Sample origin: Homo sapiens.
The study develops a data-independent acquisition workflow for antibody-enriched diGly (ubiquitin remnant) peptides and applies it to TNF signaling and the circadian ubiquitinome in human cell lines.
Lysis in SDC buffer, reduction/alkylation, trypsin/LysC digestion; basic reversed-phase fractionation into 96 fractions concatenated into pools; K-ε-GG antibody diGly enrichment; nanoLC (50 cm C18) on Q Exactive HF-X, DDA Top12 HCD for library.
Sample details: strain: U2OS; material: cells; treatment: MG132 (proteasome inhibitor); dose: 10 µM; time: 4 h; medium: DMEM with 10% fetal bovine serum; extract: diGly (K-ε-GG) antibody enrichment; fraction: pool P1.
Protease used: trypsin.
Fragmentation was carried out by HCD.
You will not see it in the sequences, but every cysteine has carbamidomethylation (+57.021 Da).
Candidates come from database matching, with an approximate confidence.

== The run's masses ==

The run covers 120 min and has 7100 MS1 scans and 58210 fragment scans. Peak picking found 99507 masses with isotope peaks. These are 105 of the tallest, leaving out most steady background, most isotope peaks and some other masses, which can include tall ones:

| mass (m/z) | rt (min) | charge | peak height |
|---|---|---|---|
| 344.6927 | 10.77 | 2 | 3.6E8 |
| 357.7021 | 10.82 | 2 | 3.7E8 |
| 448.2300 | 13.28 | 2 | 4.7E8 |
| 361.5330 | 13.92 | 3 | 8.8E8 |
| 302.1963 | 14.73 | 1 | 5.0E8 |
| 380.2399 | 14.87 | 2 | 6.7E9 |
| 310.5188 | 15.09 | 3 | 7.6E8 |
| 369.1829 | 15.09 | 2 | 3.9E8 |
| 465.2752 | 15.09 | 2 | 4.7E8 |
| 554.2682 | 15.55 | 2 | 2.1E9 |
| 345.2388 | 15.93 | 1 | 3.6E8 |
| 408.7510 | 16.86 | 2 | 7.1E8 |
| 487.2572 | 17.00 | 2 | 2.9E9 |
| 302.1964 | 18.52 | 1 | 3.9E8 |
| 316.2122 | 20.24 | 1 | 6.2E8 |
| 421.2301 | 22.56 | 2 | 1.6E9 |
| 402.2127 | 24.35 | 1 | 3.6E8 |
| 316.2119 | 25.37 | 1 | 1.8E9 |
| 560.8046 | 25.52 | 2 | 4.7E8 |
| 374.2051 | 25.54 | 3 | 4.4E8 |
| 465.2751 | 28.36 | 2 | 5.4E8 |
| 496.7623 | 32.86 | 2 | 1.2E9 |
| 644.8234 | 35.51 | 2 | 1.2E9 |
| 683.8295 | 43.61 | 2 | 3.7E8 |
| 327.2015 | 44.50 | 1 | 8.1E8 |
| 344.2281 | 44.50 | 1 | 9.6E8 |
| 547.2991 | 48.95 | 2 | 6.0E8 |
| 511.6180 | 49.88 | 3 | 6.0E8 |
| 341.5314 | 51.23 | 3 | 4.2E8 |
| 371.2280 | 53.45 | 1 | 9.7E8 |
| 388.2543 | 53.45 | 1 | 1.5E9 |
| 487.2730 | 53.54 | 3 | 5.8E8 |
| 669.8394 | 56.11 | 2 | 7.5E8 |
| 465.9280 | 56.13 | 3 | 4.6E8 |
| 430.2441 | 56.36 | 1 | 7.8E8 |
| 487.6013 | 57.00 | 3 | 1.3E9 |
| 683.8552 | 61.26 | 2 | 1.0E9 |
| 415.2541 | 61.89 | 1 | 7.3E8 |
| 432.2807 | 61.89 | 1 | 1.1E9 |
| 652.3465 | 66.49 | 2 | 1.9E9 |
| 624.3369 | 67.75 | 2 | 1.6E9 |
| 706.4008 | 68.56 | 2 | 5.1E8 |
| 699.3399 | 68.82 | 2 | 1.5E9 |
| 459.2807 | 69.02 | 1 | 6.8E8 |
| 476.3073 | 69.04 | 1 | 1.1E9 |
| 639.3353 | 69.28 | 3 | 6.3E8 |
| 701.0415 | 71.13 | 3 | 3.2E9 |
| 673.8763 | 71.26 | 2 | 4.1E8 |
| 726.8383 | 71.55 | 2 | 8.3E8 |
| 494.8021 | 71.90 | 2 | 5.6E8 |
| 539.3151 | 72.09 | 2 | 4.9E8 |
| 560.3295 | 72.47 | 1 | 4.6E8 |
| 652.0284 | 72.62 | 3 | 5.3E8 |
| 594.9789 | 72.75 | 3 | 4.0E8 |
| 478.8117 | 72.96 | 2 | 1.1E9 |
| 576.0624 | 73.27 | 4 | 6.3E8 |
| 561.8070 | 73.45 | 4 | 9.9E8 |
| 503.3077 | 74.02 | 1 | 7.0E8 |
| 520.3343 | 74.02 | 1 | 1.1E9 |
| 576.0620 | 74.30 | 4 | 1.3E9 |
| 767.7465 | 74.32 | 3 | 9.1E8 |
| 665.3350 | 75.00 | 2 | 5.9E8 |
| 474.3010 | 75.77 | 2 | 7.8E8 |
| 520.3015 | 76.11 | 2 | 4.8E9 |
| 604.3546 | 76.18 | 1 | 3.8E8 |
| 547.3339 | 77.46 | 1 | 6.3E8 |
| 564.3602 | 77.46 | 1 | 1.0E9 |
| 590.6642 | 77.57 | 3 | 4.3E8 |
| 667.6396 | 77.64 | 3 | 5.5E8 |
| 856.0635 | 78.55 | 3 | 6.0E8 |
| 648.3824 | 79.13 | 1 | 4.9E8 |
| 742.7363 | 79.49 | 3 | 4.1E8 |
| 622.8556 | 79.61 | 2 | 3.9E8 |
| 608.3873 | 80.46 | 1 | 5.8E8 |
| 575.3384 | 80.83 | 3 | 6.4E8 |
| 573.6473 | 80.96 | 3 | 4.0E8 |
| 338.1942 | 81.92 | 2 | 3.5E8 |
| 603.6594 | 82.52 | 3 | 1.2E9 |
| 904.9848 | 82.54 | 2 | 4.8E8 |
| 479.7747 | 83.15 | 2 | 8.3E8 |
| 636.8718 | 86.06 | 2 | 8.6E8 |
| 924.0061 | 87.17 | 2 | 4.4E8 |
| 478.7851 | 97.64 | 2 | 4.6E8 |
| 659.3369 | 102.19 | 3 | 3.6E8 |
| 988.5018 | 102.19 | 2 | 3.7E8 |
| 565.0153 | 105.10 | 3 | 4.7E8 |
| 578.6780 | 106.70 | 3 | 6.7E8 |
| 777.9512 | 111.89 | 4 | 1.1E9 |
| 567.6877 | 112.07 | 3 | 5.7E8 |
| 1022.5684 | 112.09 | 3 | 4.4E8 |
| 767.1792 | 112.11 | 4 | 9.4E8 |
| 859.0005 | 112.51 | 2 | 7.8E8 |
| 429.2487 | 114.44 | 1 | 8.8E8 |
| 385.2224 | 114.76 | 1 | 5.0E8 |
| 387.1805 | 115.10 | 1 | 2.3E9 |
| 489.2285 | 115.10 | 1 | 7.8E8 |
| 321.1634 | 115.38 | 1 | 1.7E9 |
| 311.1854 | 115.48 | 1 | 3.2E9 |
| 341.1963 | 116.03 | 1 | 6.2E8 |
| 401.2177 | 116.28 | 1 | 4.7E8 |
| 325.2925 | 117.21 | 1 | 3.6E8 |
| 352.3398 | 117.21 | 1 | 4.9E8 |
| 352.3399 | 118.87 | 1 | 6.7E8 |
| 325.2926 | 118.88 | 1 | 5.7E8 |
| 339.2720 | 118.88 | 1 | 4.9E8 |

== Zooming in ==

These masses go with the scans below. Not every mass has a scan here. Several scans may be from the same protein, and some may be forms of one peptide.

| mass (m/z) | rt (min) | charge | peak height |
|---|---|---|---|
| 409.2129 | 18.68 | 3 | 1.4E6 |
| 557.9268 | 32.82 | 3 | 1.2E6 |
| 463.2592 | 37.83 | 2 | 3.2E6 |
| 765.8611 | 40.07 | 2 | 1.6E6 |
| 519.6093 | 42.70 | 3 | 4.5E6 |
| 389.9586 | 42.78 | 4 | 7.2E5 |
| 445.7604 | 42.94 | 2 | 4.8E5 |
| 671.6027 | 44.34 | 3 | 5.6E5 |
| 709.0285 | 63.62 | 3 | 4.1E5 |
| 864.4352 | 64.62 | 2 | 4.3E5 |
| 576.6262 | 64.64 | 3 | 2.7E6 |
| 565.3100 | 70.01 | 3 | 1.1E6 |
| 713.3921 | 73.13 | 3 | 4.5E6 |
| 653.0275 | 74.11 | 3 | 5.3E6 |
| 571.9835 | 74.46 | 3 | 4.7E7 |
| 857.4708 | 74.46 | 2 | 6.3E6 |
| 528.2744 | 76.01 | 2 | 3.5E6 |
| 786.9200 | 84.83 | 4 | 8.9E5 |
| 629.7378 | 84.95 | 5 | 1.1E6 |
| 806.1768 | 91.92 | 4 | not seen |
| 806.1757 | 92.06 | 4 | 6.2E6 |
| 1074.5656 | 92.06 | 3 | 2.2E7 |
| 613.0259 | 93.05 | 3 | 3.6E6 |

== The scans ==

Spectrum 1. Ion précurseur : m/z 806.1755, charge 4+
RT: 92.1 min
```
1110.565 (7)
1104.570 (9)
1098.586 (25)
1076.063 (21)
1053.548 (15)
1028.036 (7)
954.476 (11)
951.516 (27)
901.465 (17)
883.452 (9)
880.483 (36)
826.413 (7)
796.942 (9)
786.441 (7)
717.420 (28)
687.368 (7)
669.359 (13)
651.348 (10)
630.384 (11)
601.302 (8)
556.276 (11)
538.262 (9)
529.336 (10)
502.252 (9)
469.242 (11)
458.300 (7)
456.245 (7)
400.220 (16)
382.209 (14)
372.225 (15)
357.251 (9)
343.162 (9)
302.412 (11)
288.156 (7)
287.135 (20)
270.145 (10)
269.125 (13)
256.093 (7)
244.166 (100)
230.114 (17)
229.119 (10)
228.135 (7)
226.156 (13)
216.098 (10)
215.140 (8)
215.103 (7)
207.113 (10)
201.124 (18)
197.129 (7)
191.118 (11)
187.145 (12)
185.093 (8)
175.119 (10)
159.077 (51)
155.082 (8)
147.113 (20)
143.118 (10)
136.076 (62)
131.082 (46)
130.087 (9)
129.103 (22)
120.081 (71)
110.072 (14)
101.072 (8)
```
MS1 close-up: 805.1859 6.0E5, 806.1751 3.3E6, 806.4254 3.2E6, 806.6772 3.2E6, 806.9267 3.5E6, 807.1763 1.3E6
Possible sequences: {"SAAGLSSLVDLGPPLM[Oxidation]EK[GG]QVFAYSTATIPK": 0.99}
Ion assignments: immonium Q 101.072; immonium F 120.081; y1-H2O 129.103; y1-NH3 130.087; a2 131.082; immonium Y 136.076; y1 147.113; int(GP) 155.082; b2 159.077; int(TI-CO) 187.145; int(TI-H2O) 197.129; int(LS) 201.124; int(VD) 215.103; int(TI) 215.140; y2-H2O 226.156; int(QV) 228.135; int(DL) 229.119; b3 230.114; y2 244.166; b4-H2O 269.125; int(LSS-H2O) 270.145; b4 287.135; int(LSS) 288.156; y3 357.251; a5 372.225; b5-H2O 382.209; b5 400.220; y4 458.300; b6-H2O 469.242; y5 529.336; b7-H2O 556.276; y6 630.384; b8-H2O 669.359; b8 687.368; y7 717.420; b9 786.441; int(PPLM[Oxidation]EK[GG]) 826.413; y8 880.483; b10-H2O 883.452; b10 901.465; y9 951.516; y18 2+ 1076.063; y10 1098.586; y19 2+ 1104.570

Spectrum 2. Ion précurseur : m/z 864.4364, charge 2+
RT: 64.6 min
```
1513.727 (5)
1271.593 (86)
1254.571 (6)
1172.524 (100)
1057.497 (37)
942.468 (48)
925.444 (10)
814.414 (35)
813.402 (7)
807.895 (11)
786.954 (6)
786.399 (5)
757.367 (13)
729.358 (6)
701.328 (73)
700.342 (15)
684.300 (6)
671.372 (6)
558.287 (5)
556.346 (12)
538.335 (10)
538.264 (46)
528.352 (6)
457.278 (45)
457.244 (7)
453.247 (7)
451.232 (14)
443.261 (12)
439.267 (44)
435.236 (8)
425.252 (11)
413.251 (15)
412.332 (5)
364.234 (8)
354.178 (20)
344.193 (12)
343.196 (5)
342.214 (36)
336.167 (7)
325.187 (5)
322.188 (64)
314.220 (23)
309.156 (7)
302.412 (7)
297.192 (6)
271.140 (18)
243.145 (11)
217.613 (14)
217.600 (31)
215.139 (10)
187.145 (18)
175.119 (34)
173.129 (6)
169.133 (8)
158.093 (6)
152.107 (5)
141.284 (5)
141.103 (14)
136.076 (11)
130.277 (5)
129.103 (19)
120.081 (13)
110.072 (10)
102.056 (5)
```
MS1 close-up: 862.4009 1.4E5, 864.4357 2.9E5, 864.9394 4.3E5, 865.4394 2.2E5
Possible sequences: {"LTK[GG]VDDQIYSEFR": 0.99}
Ion assignments: immonium E 102.056; immonium F 120.081; immonium Y 136.076; y1-NH3 158.093; y1 175.119; a2 187.145; b2 215.139; int(K[GG]V-CO) 314.220; y2 322.188; int(K[GG]V) 342.214; int(TK[GG]) 344.193; int(TK[GG]V-H2O) 425.252; b3-H2O 439.267; int(TK[GG]V) 443.261; y3 451.232; int(K[GG]VD) 457.244; b3 457.278; a4 528.352; y4 538.264; b4-H2O 538.335; b4 556.346; int(TK[GG]VD) 558.287; b5 671.372; y5-NH3 684.300; y5 701.328; y11 2+ 757.367; b6 786.399; y12 2+ 807.895; y6 814.414; y7-NH3 925.444; y7 942.468; y8 1057.497; y9 1172.524; y10-NH3 1254.571; y10 1271.593; y11 1513.727

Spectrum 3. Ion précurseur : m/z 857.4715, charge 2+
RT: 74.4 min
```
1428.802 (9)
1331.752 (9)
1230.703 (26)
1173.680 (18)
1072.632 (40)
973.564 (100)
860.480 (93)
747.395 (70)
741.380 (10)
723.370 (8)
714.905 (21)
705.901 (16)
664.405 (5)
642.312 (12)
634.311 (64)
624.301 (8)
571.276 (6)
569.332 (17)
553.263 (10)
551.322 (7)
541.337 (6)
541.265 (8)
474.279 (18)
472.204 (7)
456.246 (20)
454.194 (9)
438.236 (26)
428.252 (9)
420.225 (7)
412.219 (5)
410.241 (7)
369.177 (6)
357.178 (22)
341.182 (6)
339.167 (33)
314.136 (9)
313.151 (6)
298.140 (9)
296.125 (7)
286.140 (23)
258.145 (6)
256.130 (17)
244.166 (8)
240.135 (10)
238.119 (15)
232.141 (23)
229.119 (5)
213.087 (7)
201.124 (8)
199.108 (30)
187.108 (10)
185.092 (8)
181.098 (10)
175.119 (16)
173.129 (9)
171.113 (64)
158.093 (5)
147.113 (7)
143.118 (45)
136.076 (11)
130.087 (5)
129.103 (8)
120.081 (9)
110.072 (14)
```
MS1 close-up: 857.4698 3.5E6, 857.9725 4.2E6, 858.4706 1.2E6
Possible sequences: {"GLDPTGTVILLCK[GG]GR": 0.99}
Ion assignments: a2 143.118; y1-NH3 158.093; b2 171.113; int(TV-CO) 173.129; y1 175.119; int(PT-H2O) 181.098; int(DP-CO) 185.092; int(PT) 199.108; int(TV) 201.124; int(DP) 213.087; int(LD) 229.119; y2 232.141; int(PTG-H2O) 238.119; int(PTG) 256.130; a3 258.145; b3 286.140; int(DPT-H2O) 296.125; int(DPT) 314.136; int(PTGT) 357.178; int(PTGTV) 456.246; y3 474.279; b6 541.265; int(PTGTVI) 569.332; b7-H2O 624.301; y4 634.311; b7 642.312; y12-H2O 2+ 705.901; y12 2+ 714.905; b8-H2O 723.370; b8 741.380; y5 747.395; y6 860.480; y7 973.564; y8 1072.632; y9 1173.680; y10 1230.703; y11 1331.752; y12 1428.802

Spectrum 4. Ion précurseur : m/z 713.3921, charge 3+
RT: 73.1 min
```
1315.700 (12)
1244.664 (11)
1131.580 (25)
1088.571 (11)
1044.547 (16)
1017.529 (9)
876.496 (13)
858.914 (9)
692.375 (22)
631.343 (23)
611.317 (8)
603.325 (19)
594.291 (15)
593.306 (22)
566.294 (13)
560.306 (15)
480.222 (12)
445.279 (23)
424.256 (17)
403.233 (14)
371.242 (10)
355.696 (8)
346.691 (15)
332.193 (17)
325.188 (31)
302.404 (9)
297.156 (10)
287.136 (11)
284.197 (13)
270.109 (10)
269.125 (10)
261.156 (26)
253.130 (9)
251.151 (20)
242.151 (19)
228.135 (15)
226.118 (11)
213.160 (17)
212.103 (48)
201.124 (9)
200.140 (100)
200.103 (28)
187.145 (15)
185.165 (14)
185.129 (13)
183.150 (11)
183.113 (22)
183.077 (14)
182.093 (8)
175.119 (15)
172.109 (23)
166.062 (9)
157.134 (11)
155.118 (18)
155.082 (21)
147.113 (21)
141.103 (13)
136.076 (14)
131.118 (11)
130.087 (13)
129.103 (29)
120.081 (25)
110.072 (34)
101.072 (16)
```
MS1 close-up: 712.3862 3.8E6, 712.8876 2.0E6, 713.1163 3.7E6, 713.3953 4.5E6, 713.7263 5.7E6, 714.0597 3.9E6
Possible sequences: {"QASPNIVIALSGNK[GG]ADLANK": 0.99}
Ion assignments: a1 101.072; y1-H2O 129.103; y1-NH3 130.087; y1 147.113; a2 172.109; b2-H2O 182.093; b2-NH3 183.077; b2 200.103; y2 261.156; b3-H2O 269.125; b3-NH3 270.109; int(VIA) 284.197; b3 287.136; int(PNI) 325.188; y3 332.193; int(PNIV) 424.256; y4 445.279; b5-H2O 480.222; y5 560.306; y10 2+ 566.294; b6-H2O 593.306; b6-NH3 594.291; b6 611.317; y6 631.343; b7-H2O 692.375; b9-H2O 876.496; y9 1044.547; y10 1131.580; y11 1244.664; y12 1315.700

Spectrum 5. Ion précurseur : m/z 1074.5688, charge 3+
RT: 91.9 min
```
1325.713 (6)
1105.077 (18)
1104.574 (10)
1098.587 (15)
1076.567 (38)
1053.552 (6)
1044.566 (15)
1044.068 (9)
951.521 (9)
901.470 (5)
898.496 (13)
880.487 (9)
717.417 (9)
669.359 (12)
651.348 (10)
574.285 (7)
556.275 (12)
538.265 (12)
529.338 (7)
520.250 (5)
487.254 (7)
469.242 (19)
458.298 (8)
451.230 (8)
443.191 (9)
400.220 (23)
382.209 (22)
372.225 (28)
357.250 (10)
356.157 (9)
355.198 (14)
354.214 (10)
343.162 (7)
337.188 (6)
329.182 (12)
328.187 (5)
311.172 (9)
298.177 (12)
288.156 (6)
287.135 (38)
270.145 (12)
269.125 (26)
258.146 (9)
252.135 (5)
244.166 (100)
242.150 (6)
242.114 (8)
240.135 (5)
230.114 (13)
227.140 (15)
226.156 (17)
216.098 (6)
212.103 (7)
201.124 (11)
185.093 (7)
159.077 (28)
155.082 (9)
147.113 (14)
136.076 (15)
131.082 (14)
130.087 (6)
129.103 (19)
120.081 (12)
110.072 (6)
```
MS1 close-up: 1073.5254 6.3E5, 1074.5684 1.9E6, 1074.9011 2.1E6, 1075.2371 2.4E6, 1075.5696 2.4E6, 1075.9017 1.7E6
The same neutral mass as scan 1, in a different charge state and at about the same time. The peaks in common include scan 1's y3, y4, y5, y7, y8, y9, y10 and y19 2+.
Possible sequences: {"SAAGLSSLVDLGPPLM[Oxidation]EK[GG]QVFAYSTATIPK": 0.99}
Ion assignments: immonium F 120.081; y1-H2O 129.103; y1-NH3 130.087; a2 131.082; immonium Y 136.076; y1 147.113; int(GP) 155.082; b2 159.077; int(LS) 201.124; b3-H2O 212.103; y2-H2O 226.156; y2-NH3 227.140; b3 230.114; int(GLS-H2O) 240.135; int(AGL) 242.150; y2 244.166; int(GPP) 252.135; int(GLS) 258.146; b4-H2O 269.125; int(LSS-H2O) 270.145; b4 287.135; int(LSS) 288.156; int(LVD) 328.187; int(AGLS) 329.182; y3 357.250; a5 372.225; b5-H2O 382.209; b5 400.220; y4 458.298; b6-H2O 469.242; b6 487.254; y5 529.338; b7-H2O 556.275; b7 574.285; b8-H2O 669.359; y7 717.417; y8 880.487; b10 901.470; y9 951.521; b12-H2O 1053.552; y10 1098.587; y19 2+ 1104.574; y19 2+ 13C 1105.077; y12 1325.713

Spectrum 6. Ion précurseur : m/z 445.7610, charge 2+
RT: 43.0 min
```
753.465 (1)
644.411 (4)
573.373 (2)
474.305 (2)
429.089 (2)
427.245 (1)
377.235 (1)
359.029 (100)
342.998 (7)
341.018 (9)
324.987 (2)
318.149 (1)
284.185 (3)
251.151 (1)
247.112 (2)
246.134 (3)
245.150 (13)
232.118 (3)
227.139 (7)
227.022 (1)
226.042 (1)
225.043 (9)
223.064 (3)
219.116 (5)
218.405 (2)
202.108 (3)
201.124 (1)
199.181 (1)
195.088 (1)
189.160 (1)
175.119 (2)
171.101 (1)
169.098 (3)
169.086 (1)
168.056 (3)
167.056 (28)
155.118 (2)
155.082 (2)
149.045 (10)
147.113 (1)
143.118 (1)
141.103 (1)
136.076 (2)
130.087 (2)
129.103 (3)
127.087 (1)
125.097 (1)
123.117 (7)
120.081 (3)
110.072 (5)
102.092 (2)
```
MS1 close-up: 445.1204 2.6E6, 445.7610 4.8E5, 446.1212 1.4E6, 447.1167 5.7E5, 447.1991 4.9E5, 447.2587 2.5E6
Possible sequences: {"M[Oxidation]VAVLVSR": 0.90}
Ion assignments: y1 175.119; a2 219.116; b2 247.112; b3 318.149; y4 474.305; y5 573.373; y6 644.411

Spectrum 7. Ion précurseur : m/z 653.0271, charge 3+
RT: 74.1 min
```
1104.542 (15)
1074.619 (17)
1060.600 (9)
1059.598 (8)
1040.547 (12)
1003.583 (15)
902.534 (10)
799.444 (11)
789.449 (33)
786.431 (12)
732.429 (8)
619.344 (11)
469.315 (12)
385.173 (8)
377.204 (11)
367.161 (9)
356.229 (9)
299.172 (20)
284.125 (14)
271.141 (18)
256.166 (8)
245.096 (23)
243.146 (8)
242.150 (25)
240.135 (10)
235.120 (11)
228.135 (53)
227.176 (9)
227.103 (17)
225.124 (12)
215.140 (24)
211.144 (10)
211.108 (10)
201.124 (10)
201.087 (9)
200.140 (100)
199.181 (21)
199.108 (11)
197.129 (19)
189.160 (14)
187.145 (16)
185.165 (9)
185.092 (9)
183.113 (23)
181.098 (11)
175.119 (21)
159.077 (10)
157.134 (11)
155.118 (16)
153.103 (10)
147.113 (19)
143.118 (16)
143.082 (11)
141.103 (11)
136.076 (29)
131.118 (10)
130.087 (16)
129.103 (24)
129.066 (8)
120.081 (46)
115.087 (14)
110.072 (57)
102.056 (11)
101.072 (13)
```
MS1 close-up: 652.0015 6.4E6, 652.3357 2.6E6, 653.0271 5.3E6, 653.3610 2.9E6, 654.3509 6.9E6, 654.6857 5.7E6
Possible sequences: {"NLASPEGTLATLGLK[GG]TEK": 0.99}
Ion assignments: immonium E 102.056; y1-H2O 129.103; y1-NH3 130.087; y1 147.113; a2 200.140; b2-NH3 211.108; b2 228.135; int(PEG) 284.125; b3 299.172; y3 377.204; int(ASPE) 385.173; y4 619.344; y5 732.429; y14 2+ 786.431; y6 789.449; y7 902.534; y8 1003.583; y9 1074.619

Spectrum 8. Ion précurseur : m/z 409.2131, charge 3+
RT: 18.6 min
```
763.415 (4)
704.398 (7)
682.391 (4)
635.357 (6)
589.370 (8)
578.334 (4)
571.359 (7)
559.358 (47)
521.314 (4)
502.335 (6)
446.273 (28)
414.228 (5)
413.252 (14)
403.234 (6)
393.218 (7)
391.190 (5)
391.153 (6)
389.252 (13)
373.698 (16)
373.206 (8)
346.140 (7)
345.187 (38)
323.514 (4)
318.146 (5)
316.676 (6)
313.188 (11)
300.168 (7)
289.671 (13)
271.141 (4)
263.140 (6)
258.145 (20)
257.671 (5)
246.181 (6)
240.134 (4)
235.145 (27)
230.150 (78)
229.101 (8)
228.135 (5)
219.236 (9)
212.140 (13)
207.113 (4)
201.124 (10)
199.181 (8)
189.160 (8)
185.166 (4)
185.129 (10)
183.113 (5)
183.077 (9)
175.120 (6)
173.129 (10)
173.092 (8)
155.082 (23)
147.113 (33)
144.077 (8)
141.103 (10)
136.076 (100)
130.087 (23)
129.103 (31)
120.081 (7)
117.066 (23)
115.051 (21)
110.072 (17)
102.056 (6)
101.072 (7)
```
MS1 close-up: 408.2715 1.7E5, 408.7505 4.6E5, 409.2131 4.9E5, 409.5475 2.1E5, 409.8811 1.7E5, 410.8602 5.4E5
Possible sequences: {"EAYVQK[GG]M[Oxidation]VK": 0.99}
Ion assignments: immonium Q 101.072; a1 102.056; y1-H2O 129.103; y1-NH3 130.087; immonium Y 136.076; y1 147.113; a2 173.092; b2-H2O 183.077; y2 246.181; b3-H2O 346.140; y5-NH3 2+ 373.698; y3 393.218; y4-CH4SO 571.359; y4 635.357; y5 763.415

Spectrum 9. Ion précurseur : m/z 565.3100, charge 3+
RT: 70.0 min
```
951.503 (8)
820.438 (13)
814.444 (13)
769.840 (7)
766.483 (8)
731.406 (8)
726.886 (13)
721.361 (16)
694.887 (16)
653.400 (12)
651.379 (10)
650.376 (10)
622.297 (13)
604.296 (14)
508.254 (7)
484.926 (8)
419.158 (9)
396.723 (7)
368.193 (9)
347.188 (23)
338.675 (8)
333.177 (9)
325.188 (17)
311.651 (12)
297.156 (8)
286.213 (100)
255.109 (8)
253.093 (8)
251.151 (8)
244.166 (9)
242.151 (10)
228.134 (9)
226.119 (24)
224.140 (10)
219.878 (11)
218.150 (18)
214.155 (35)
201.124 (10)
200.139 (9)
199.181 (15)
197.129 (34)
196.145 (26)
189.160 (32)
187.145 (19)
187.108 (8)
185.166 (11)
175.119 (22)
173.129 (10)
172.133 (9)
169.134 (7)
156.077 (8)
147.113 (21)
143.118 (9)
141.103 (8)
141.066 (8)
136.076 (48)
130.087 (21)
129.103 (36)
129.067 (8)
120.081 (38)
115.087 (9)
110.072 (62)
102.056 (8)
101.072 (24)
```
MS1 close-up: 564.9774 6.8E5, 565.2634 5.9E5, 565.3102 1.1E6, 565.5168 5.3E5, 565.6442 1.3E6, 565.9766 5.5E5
Possible sequences: {"HIEIRDQALSNAQAK": 0.30, "QLPQVLHM[Oxidation]SELLNR": 0.25}
Ion assignments, assuming the first: immonium Q 101.072; immonium E 102.056; immonium H 110.072; y1-H2O 129.103; y1-NH3 130.087; y1 147.113; y2-H2O 200.139; y2-NH3 201.124; y2 218.150; b2 251.151; y7 731.406

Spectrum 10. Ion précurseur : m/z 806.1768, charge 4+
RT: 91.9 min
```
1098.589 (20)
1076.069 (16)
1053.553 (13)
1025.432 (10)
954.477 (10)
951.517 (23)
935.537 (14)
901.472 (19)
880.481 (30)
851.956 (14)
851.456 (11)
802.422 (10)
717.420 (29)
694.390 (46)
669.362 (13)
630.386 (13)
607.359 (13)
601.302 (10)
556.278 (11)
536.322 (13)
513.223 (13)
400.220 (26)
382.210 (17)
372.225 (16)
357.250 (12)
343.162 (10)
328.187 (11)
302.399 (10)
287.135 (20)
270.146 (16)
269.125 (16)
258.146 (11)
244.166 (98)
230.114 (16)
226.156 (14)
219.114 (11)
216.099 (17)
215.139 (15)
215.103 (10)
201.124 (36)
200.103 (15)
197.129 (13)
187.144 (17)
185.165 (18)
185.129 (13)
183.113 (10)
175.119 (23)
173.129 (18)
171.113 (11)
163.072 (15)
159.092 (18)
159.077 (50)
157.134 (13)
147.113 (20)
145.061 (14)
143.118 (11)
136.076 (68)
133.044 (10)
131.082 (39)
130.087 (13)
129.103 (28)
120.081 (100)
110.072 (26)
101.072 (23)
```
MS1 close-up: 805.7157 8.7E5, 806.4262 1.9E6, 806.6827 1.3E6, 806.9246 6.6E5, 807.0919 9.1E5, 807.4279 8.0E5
Same precursor as scan 1 and at about the same time. Shared peaks include that scan's y2, y3, y6, y7, y8, y9, y10 and y18 2+.
Possible sequences: {"SAAGLSSLVDLGPPLM[Oxidation]EK[GG]QVFAYSTATIPK": 0.90}
Ion assignments: immonium Q 101.072; immonium F 120.081; y1-H2O 129.103; y1-NH3 130.087; a2 131.082; immonium Y 136.076; int(GL-CO) 143.118; y1 147.113; b2 159.077; int(GL) 171.113; int(LS-CO) 173.129; int(LS-H2O) 183.113; int(TI-CO) 187.144; int(TI-H2O) 197.129; int(AAG) 200.103; int(LS) 201.124; int(VD) 215.103; int(TI) 215.139; int(FA) 219.114; y2-H2O 226.156; b3 230.114; y2 244.166; int(GLS) 258.146; b4-H2O 269.125; b4 287.135; int(LVD) 328.187; y3 357.250; a5 372.225; b5-H2O 382.210; b5 400.220; b7-H2O 556.278; y6 630.386; b8-H2O 669.362; y7 717.420; y8 880.481; b10 901.472; y9 951.517; b12-H2O 1053.553; y18 2+ 1076.069; y10 1098.589

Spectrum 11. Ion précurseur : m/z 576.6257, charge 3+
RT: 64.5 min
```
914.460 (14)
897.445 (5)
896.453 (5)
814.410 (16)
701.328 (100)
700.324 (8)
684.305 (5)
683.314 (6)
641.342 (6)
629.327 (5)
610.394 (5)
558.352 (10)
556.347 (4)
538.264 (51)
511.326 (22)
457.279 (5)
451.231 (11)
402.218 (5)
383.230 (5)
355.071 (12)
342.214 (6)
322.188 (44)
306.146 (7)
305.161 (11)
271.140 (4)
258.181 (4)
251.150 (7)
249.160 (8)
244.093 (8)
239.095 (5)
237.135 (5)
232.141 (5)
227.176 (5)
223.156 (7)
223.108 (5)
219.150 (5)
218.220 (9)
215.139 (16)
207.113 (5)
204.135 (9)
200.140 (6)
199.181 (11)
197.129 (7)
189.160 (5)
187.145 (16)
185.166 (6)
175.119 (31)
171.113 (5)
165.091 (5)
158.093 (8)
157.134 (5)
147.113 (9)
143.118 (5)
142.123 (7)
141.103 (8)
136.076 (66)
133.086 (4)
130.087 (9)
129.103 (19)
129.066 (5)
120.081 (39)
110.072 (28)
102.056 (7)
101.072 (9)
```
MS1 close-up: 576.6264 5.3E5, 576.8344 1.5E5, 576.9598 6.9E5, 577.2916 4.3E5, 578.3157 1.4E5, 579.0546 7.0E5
Same neutral mass as scan 2, in a different charge state and at about the same time. The peaks in common include that scan's b3, b4, y1, y2, y3, y4, y5 and y6.
Possible sequences: {"LTK[GG]VDDQIYSEFR": 0.99}
Ion assignments: immonium Q 101.072; immonium E 102.056; immonium F 120.081; immonium Y 136.076; y1-NH3 158.093; y1 175.119; a2 187.145; b2-H2O 197.129; b2 215.139; int(DQ) 244.093; y2-NH3 305.161; y2 322.188; int(K[GG]V) 342.214; y3 451.231; b3 457.279; y4 538.264; b4 556.347; y5-H2O 683.314; y5-NH3 684.305; y5 701.328; y6 814.410; b7-H2O 896.453; b7 914.460

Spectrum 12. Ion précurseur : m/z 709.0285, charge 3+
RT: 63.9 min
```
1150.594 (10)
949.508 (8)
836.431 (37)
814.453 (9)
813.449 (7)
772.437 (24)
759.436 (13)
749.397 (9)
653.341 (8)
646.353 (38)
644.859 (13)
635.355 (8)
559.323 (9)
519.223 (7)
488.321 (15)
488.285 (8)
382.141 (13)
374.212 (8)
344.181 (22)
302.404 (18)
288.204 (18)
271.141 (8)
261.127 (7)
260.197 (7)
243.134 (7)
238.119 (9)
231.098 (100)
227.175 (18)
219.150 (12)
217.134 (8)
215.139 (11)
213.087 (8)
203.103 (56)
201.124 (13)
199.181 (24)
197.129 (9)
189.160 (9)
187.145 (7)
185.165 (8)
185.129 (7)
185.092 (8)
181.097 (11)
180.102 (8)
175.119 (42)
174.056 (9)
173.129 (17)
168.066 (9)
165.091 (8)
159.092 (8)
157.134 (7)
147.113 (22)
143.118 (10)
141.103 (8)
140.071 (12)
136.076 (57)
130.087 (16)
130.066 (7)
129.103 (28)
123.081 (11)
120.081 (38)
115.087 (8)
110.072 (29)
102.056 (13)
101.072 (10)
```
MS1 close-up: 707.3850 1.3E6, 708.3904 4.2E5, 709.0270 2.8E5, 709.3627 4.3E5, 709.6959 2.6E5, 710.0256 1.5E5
Possible sequences: {"TEIIM[Oxidation]K[GG]ENSISNM[Oxidation]SLLR": 0.99}
Ion assignments: immonium E 102.056; y1 175.119; a2 203.103; b2-H2O 213.087; b2 231.098; y2 288.204; b3 344.181; int(IIM[Oxidation]) 374.212; y4 488.321; int(M[Oxidation]K[GG]E) 519.223; y5 635.355; y6 749.397; y7-CH4SO 772.437; y7 836.431; y8 949.508; y10 1150.594

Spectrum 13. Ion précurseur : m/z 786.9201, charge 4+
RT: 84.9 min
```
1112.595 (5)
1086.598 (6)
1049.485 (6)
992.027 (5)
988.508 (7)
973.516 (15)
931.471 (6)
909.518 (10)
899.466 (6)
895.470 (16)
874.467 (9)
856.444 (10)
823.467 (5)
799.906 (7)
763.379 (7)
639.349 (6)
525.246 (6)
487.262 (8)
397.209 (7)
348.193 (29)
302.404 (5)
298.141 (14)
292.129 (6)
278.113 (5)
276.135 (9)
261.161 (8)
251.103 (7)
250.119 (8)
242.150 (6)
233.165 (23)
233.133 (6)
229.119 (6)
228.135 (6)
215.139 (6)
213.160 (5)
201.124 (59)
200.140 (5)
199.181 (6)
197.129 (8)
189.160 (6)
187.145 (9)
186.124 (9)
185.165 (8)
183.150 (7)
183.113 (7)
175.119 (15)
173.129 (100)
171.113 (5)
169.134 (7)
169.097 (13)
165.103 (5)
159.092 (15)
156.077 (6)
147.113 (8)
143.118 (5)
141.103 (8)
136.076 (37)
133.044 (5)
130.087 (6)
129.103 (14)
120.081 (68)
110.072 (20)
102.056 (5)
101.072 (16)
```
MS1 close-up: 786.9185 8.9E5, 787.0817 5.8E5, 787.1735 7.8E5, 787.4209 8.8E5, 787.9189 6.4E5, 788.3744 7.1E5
Possible sequences: {"TVFLPAEVK[GG]AIGTEHDHVLPLQELAM[Oxidation]R": 0.90}
Ion assignments: immonium Q 101.072; immonium E 102.056; immonium H 110.072; immonium F 120.081; int(PA-CO) 141.103; int(IG-CO) 143.118; int(PA) 169.097; int(IG) 171.113; a2 173.129; y1 175.119; b2-H2O 183.113; int(VL-CO) 185.165; b2 201.124; int(VL) 213.160; int(EV) 229.119; int(FL-CO) 233.165; int(LQ) 242.150; int(FL) 261.161; int(PAE) 298.141; b3 348.193; int(PAEV) 397.209; y8 2+ 487.262; int(PAEVK[GG]) 639.349; y6 763.379; y23 3+ 895.470; y16-CH4SO 2+ 899.466; y8-CH4SO 909.518; y16 2+ 931.471; y8 973.516; y9 1086.598

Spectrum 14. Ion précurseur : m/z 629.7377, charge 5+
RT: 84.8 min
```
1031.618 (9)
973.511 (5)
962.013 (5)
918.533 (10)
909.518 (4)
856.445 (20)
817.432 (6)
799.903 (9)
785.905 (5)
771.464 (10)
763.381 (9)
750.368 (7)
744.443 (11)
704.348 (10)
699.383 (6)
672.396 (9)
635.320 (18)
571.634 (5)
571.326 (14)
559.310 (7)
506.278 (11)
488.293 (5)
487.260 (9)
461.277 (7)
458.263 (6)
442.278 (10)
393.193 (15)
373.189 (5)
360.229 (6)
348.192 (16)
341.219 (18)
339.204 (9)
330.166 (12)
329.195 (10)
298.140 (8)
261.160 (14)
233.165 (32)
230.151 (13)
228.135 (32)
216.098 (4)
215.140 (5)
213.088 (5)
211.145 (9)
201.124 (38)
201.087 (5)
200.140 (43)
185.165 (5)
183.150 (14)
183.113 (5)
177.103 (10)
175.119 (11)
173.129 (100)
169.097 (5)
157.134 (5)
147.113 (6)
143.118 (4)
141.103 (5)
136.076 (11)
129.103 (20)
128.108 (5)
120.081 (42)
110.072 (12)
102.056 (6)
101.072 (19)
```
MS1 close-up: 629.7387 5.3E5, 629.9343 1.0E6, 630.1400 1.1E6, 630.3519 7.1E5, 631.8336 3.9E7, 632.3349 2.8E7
Same neutral mass as scan 13, in a different charge state and at about the same time. Shared peaks include scan 13's b2, b3, y1, y6, y8 and y8 2+.
Possible sequences: {"TVFLPAEVK[GG]AIGTEHDHVLPLQELAM[Oxidation]R": 0.90}
Ion assignments: immonium Q 101.072; immonium E 102.056; immonium H 110.072; immonium F 120.081; a2 173.129; y1 175.119; b2-H2O 183.113; b2 201.124; int(PAE) 298.140; y3-CH4SO 329.195; int(PLQ) 339.204; b3 348.192; int(VFL) 360.229; y6-H2O 2+ 373.189; y3 393.193; y4-CH4SO 442.278; b4 461.277; y8 2+ 487.260; y4 506.278; y5 635.320; y6-CH4SO 699.383; y6 763.381; y8-CH4SO 909.518; y8 973.511

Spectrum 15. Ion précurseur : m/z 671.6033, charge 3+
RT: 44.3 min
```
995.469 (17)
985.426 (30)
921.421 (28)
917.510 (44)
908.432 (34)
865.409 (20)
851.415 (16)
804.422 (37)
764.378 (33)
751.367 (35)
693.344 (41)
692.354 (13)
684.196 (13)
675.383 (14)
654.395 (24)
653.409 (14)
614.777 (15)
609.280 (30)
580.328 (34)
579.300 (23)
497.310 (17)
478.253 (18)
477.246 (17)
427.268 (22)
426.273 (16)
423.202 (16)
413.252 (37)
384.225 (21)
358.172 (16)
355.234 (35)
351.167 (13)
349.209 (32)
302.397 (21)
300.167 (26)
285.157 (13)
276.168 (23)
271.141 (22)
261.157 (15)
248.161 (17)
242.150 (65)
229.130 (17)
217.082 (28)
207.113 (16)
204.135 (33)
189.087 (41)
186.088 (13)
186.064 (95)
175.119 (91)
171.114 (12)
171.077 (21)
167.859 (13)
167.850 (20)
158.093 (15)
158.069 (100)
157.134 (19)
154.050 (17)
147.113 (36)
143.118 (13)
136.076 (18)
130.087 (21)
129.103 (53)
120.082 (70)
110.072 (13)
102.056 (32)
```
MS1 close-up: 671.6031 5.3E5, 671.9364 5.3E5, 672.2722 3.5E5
Possible sequences: unassigned

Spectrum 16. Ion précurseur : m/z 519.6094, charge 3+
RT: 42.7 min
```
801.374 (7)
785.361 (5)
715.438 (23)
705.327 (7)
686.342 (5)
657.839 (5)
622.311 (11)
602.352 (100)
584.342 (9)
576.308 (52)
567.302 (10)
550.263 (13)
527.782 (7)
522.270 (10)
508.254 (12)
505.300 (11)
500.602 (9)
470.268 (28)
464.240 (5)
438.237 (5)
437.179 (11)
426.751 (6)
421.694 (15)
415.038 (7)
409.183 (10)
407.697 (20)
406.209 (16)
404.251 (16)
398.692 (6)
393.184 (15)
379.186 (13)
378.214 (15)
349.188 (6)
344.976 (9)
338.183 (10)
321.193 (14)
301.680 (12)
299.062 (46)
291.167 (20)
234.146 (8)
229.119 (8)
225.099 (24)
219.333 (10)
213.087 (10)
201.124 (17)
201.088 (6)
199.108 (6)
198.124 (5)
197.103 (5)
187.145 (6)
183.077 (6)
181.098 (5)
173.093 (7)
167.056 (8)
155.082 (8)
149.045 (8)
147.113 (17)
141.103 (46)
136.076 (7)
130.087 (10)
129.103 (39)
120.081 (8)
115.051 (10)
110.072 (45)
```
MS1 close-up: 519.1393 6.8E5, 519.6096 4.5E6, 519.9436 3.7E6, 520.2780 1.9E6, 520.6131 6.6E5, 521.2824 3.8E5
Possible sequences: {"K[GG]YPDSHLPTLGSK": 0.99}
Ion assignments: immonium H 110.072; y1-H2O 129.103; y1-NH3 130.087; immonium Y 136.076; y1 147.113; int(PT-H2O) 181.098; int(SH-CO) 197.103; int(PT) 199.108; int(PD) 213.087; int(SH) 225.099; y2 234.146; y3 291.167; y6 2+ 301.680; int(SHL) 338.183; a2 378.214; y4 404.251; b2 406.209; b6 2+ 421.694; y8 2+ 426.751; int(PDSH) 437.179; y9 2+ 470.268; y5 505.300; y10 2+ 527.782; int(PDSHL) 550.263; y11-H2O 2+ 567.302; y11 2+ 576.308; y6-H2O 584.342; y6 602.352; y12 2+ 657.839; b5 705.327; y7 715.438

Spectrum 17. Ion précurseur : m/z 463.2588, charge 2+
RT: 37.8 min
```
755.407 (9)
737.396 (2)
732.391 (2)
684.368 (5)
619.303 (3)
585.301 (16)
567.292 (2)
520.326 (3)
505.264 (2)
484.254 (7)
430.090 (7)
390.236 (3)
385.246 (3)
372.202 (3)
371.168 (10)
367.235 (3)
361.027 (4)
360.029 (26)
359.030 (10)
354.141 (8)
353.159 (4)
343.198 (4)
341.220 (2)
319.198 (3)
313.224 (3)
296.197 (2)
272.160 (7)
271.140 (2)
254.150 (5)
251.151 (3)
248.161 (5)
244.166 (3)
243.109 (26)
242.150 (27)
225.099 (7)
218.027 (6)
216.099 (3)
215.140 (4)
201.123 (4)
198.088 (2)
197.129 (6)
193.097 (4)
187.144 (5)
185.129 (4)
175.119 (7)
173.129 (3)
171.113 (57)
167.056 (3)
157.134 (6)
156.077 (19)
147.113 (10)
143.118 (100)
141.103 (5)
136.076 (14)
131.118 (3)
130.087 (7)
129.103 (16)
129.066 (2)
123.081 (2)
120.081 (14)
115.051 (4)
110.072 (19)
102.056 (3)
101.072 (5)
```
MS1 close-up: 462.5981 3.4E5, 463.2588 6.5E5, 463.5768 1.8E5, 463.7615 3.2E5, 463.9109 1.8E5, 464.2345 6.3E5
Possible sequences: {"AVAVTLQSH": 0.99}
Ion assignments: immonium Q 101.072; immonium H 110.072; a2 143.118; y1 156.077; b2 171.113; int(VT-CO) 173.129; int(TL-CO) 187.144; int(TL-H2O) 197.129; int(QS-H2O) 198.088; int(VT) 201.123; int(TL) 215.140; int(QS) 216.099; y2-H2O 225.099; b3 242.150; y2 243.109; int(AVT-H2O) 254.150; int(AVT) 272.160; a4 313.224; b4 341.220; int(TLQ) 343.198; y3-H2O 353.159; y3-NH3 354.141; y3 371.168; int(AVTL) 385.246; y4 484.254; y5-H2O 567.292; y5 585.301; y6 684.368; y7-H2O 737.396; y7 755.407

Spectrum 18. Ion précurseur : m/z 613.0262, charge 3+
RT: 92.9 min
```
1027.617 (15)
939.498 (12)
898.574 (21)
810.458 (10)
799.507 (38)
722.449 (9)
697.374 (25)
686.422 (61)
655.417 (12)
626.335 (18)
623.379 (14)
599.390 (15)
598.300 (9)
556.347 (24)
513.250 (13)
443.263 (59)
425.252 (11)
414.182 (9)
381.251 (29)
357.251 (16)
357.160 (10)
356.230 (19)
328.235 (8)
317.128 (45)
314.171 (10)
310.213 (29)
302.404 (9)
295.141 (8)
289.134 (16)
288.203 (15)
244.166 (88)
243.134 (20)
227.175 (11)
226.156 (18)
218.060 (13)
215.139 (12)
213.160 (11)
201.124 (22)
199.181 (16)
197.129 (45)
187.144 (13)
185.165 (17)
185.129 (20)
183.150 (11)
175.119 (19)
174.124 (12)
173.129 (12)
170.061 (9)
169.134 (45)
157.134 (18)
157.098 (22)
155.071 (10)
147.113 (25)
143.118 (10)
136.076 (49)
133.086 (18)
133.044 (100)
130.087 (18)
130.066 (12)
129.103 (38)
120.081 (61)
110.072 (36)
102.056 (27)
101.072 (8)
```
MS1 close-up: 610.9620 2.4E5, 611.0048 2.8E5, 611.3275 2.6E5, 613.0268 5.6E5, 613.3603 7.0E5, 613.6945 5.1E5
Possible sequences: {"VGCPVLALEVLSK[GG]IPK": 0.99}
Ion assignments: immonium E 102.056; a2 129.103; y1-NH3 130.087; immonium C(cam) 133.044; y1 147.113; b2 157.098; y2-H2O 226.156; y2 244.166; a3 289.134; int(PVL) 310.213; int(ALE) 314.171; b3 317.128; int(CPV) 357.160; y3 357.251; int(PVLA) 381.251; b4 414.182; int(LSK[GG]-H2O) 425.252; int(LSK[GG]) 443.263; b5 513.250; int(LSK[GG]I) 556.347; y4 599.390; int(PVLALE) 623.379; b6 626.335; y5 686.422; b7 697.374; y6 799.507; b8 810.458; y7 898.574; b9 939.498; y8 1027.617

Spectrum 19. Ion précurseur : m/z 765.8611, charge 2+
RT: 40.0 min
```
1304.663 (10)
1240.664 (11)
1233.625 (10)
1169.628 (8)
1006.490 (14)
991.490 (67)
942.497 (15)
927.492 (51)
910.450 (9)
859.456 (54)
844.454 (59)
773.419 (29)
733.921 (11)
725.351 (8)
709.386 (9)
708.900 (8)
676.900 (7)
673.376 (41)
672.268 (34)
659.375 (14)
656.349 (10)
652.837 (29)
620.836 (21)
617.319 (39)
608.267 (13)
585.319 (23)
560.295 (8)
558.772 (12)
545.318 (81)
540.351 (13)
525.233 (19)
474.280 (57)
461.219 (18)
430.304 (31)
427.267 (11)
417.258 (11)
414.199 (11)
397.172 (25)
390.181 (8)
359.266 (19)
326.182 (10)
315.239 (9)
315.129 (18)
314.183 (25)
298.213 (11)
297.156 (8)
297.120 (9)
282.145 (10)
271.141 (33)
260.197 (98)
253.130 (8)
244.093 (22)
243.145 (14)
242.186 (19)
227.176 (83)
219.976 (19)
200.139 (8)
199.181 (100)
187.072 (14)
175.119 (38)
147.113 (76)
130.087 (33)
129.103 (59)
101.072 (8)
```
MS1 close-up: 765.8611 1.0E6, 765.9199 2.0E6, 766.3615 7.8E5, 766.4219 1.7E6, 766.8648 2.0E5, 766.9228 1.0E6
Possible sequences: {"[Gln->pyro-Glu]-QVADQM[Oxidation]WQAGK[GG]R": 0.99}
Ion assignments: immonium Q 101.072; y1 175.119; b3 282.145; int(ADQ) 315.129; b4 397.172; int(VADQ) 414.199; y2 417.258; y3 474.280; b5 525.233; y4 545.318; b6-CH4SO 608.267; y5-NH3 656.349; b6 672.268; y5 673.376; y6 859.456; y7-CH4SO 942.497; y7 1006.490

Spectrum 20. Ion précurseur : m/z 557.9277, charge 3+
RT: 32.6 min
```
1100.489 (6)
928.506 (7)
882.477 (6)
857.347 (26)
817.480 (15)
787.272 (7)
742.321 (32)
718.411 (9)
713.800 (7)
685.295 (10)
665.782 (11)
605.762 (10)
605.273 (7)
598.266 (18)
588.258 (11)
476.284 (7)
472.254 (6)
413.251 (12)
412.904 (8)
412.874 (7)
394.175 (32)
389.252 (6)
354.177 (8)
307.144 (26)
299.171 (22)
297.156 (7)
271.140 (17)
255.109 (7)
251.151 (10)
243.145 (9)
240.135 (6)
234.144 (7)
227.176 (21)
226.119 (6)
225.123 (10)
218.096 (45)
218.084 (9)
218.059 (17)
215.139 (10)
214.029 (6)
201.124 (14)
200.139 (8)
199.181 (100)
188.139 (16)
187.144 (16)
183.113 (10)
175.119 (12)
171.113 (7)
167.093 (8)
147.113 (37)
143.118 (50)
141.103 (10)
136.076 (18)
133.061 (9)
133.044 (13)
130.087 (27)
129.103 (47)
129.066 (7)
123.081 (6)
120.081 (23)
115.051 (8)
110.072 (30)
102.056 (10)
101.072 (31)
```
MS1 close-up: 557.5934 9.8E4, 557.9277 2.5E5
Possible sequences: {"ILGCQK[GG]DGSGFSCK at M+1": 0.99}
Ion assignments: immonium Q 101.072; immonium F 120.081; y1-H2O 129.103; y1-NH3 130.087; immonium C(cam) 133.044; y1 147.113; a2 199.181; b2 227.176; y2 307.144; y3 394.175; int(GCQK[GG]) 588.258; y5 598.266; y10-H2O 2+ 605.273; y10-NH3 2+ 605.762; y6 685.295; y12-H2O 2+ 713.800; y7 742.321; y8 857.347

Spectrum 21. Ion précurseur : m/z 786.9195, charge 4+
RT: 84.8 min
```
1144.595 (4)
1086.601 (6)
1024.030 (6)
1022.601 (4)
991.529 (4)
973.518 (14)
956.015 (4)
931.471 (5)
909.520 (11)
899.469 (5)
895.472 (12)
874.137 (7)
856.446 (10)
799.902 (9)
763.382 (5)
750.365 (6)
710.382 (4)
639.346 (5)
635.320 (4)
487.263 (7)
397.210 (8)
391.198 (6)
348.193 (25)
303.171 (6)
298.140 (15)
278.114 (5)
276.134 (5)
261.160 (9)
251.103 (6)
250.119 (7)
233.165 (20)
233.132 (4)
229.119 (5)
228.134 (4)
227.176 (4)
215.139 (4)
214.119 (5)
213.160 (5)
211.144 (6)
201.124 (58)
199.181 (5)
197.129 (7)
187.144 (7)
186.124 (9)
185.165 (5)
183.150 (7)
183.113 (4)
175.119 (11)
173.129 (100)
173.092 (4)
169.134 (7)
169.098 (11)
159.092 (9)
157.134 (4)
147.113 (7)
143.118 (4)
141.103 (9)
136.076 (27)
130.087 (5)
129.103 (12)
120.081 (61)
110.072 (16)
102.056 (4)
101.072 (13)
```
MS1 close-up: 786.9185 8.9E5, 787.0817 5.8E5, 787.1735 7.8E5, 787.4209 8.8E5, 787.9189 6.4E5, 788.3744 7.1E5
Same precursor as scan 13 and at about the same time. Shared peaks include that scan's b3, y1, y6, y8, y8 2+, y9, y16 2+ and y23 3+.
Possible sequences: {"TVFLPAEVK[GG]AIGTEHDHVLPLQELAM[Oxidation]R": 0.90}
Ion assignments: immonium Q 101.072; immonium E 102.056; immonium H 110.072; immonium F 120.081; int(PA-CO) 141.103; int(PA) 169.098; a2 173.129; y1 175.119; b2-H2O 183.113; int(LP-CO) 183.150; int(VL-CO) 185.165; b2 201.124; int(LP) 211.144; int(VL) 213.160; int(EV) 229.119; int(FL-CO) 233.165; int(FL) 261.160; int(PAE) 298.140; b3 348.193; int(PAEV) 397.210; y8 2+ 487.263; y5 635.320; int(PAEVK[GG]) 639.346; y12-H2O 2+ 710.382; y6 763.382; y23 3+ 895.472; y16-CH4SO 2+ 899.469; y8-CH4SO 909.520; y16 2+ 931.471; y8 973.518; y9-CH4SO 1022.601; y9 1086.601; y19 2+ 1144.595

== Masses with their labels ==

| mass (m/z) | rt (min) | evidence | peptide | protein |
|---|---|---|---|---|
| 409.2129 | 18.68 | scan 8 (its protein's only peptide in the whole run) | EAYVQK[GG]M[Oxidation]VK | TENT5A (rests on one peptide) |
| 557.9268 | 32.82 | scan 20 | ILGCQK[GG]DGSGFSCK at M+1 | DMXL2 |
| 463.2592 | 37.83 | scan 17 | AVAVTLQSH | YIPF3 |
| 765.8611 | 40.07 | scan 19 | [Gln->pyro-Glu]-QVADQM[Oxidation]WQAGK[GG]R | YIPF3 |
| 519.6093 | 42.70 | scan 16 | K[GG]YPDSHLPTLGSK | KIAA1217 |
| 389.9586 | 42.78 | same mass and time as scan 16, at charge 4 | K[GG]YPDSHLPTLGSK | KIAA1217 |
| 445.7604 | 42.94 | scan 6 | M[Oxidation]VAVLVSR | YIPF3 |
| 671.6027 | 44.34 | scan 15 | no label | - |
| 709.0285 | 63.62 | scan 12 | TEIIM[Oxidation]K[GG]ENSISNM[Oxidation]SLLR | KIAA1217 |
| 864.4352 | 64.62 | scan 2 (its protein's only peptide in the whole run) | LTK[GG]VDDQIYSEFR | PBDC1 (rests on one peptide) |
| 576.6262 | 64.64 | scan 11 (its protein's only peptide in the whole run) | LTK[GG]VDDQIYSEFR | PBDC1 (rests on one peptide) |
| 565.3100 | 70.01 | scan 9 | HIEIRDQALSNAQAK (only a guess) | - |
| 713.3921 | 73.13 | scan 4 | QASPNIVIALSGNK[GG]ADLANK | RAB5A |
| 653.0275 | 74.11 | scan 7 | NLASPEGTLATLGLK[GG]TEK | DMXL2 |
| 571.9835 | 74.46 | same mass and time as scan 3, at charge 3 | GLDPTGTVILLCK[GG]GR | SKIC2 |
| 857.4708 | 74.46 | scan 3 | GLDPTGTVILLCK[GG]GR | SKIC2 |
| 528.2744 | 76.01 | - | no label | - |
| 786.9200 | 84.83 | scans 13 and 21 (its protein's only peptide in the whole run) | TVFLPAEVK[GG]AIGTEHDHVLPLQELAM[Oxidation]R | LRRC28 (rests on one peptide) |
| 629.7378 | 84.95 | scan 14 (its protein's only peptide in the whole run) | TVFLPAEVK[GG]AIGTEHDHVLPLQELAM[Oxidation]R | LRRC28 (rests on one peptide) |
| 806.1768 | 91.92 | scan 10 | SAAGLSSLVDLGPPLM[Oxidation]EK[GG]QVFAYSTATIPK | KIAA1217 |
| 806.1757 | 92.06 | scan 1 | SAAGLSSLVDLGPPLM[Oxidation]EK[GG]QVFAYSTATIPK | KIAA1217 |
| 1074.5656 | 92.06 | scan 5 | SAAGLSSLVDLGPPLM[Oxidation]EK[GG]QVFAYSTATIPK | KIAA1217 |
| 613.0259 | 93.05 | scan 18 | VGCPVLALEVLSK[GG]IPK | DMXL2 |

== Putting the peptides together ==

- Scans 1, 5, 10, 12 and 16: 3 peptides of Sickle tail protein homolog (KIAA1217, Q5T5P2). These scans cover residues 457-469, 526-555 and 1237-1253 of its 1943 residues.
- Scans 6, 17 and 19: 3 peptides of Protein YIPF3 (YIPF3, Q9GZM5). These scans cover residues 92-103, 260-267 and 342-350 of its 350 residues.
- Scans 7, 18 and 20: 3 peptides of DmX-like protein 2 (DMXL2, Q8TDJ6). These scans cover residues 1776-1789, 1854-1871 and 1895-1910 of its 3036 residues.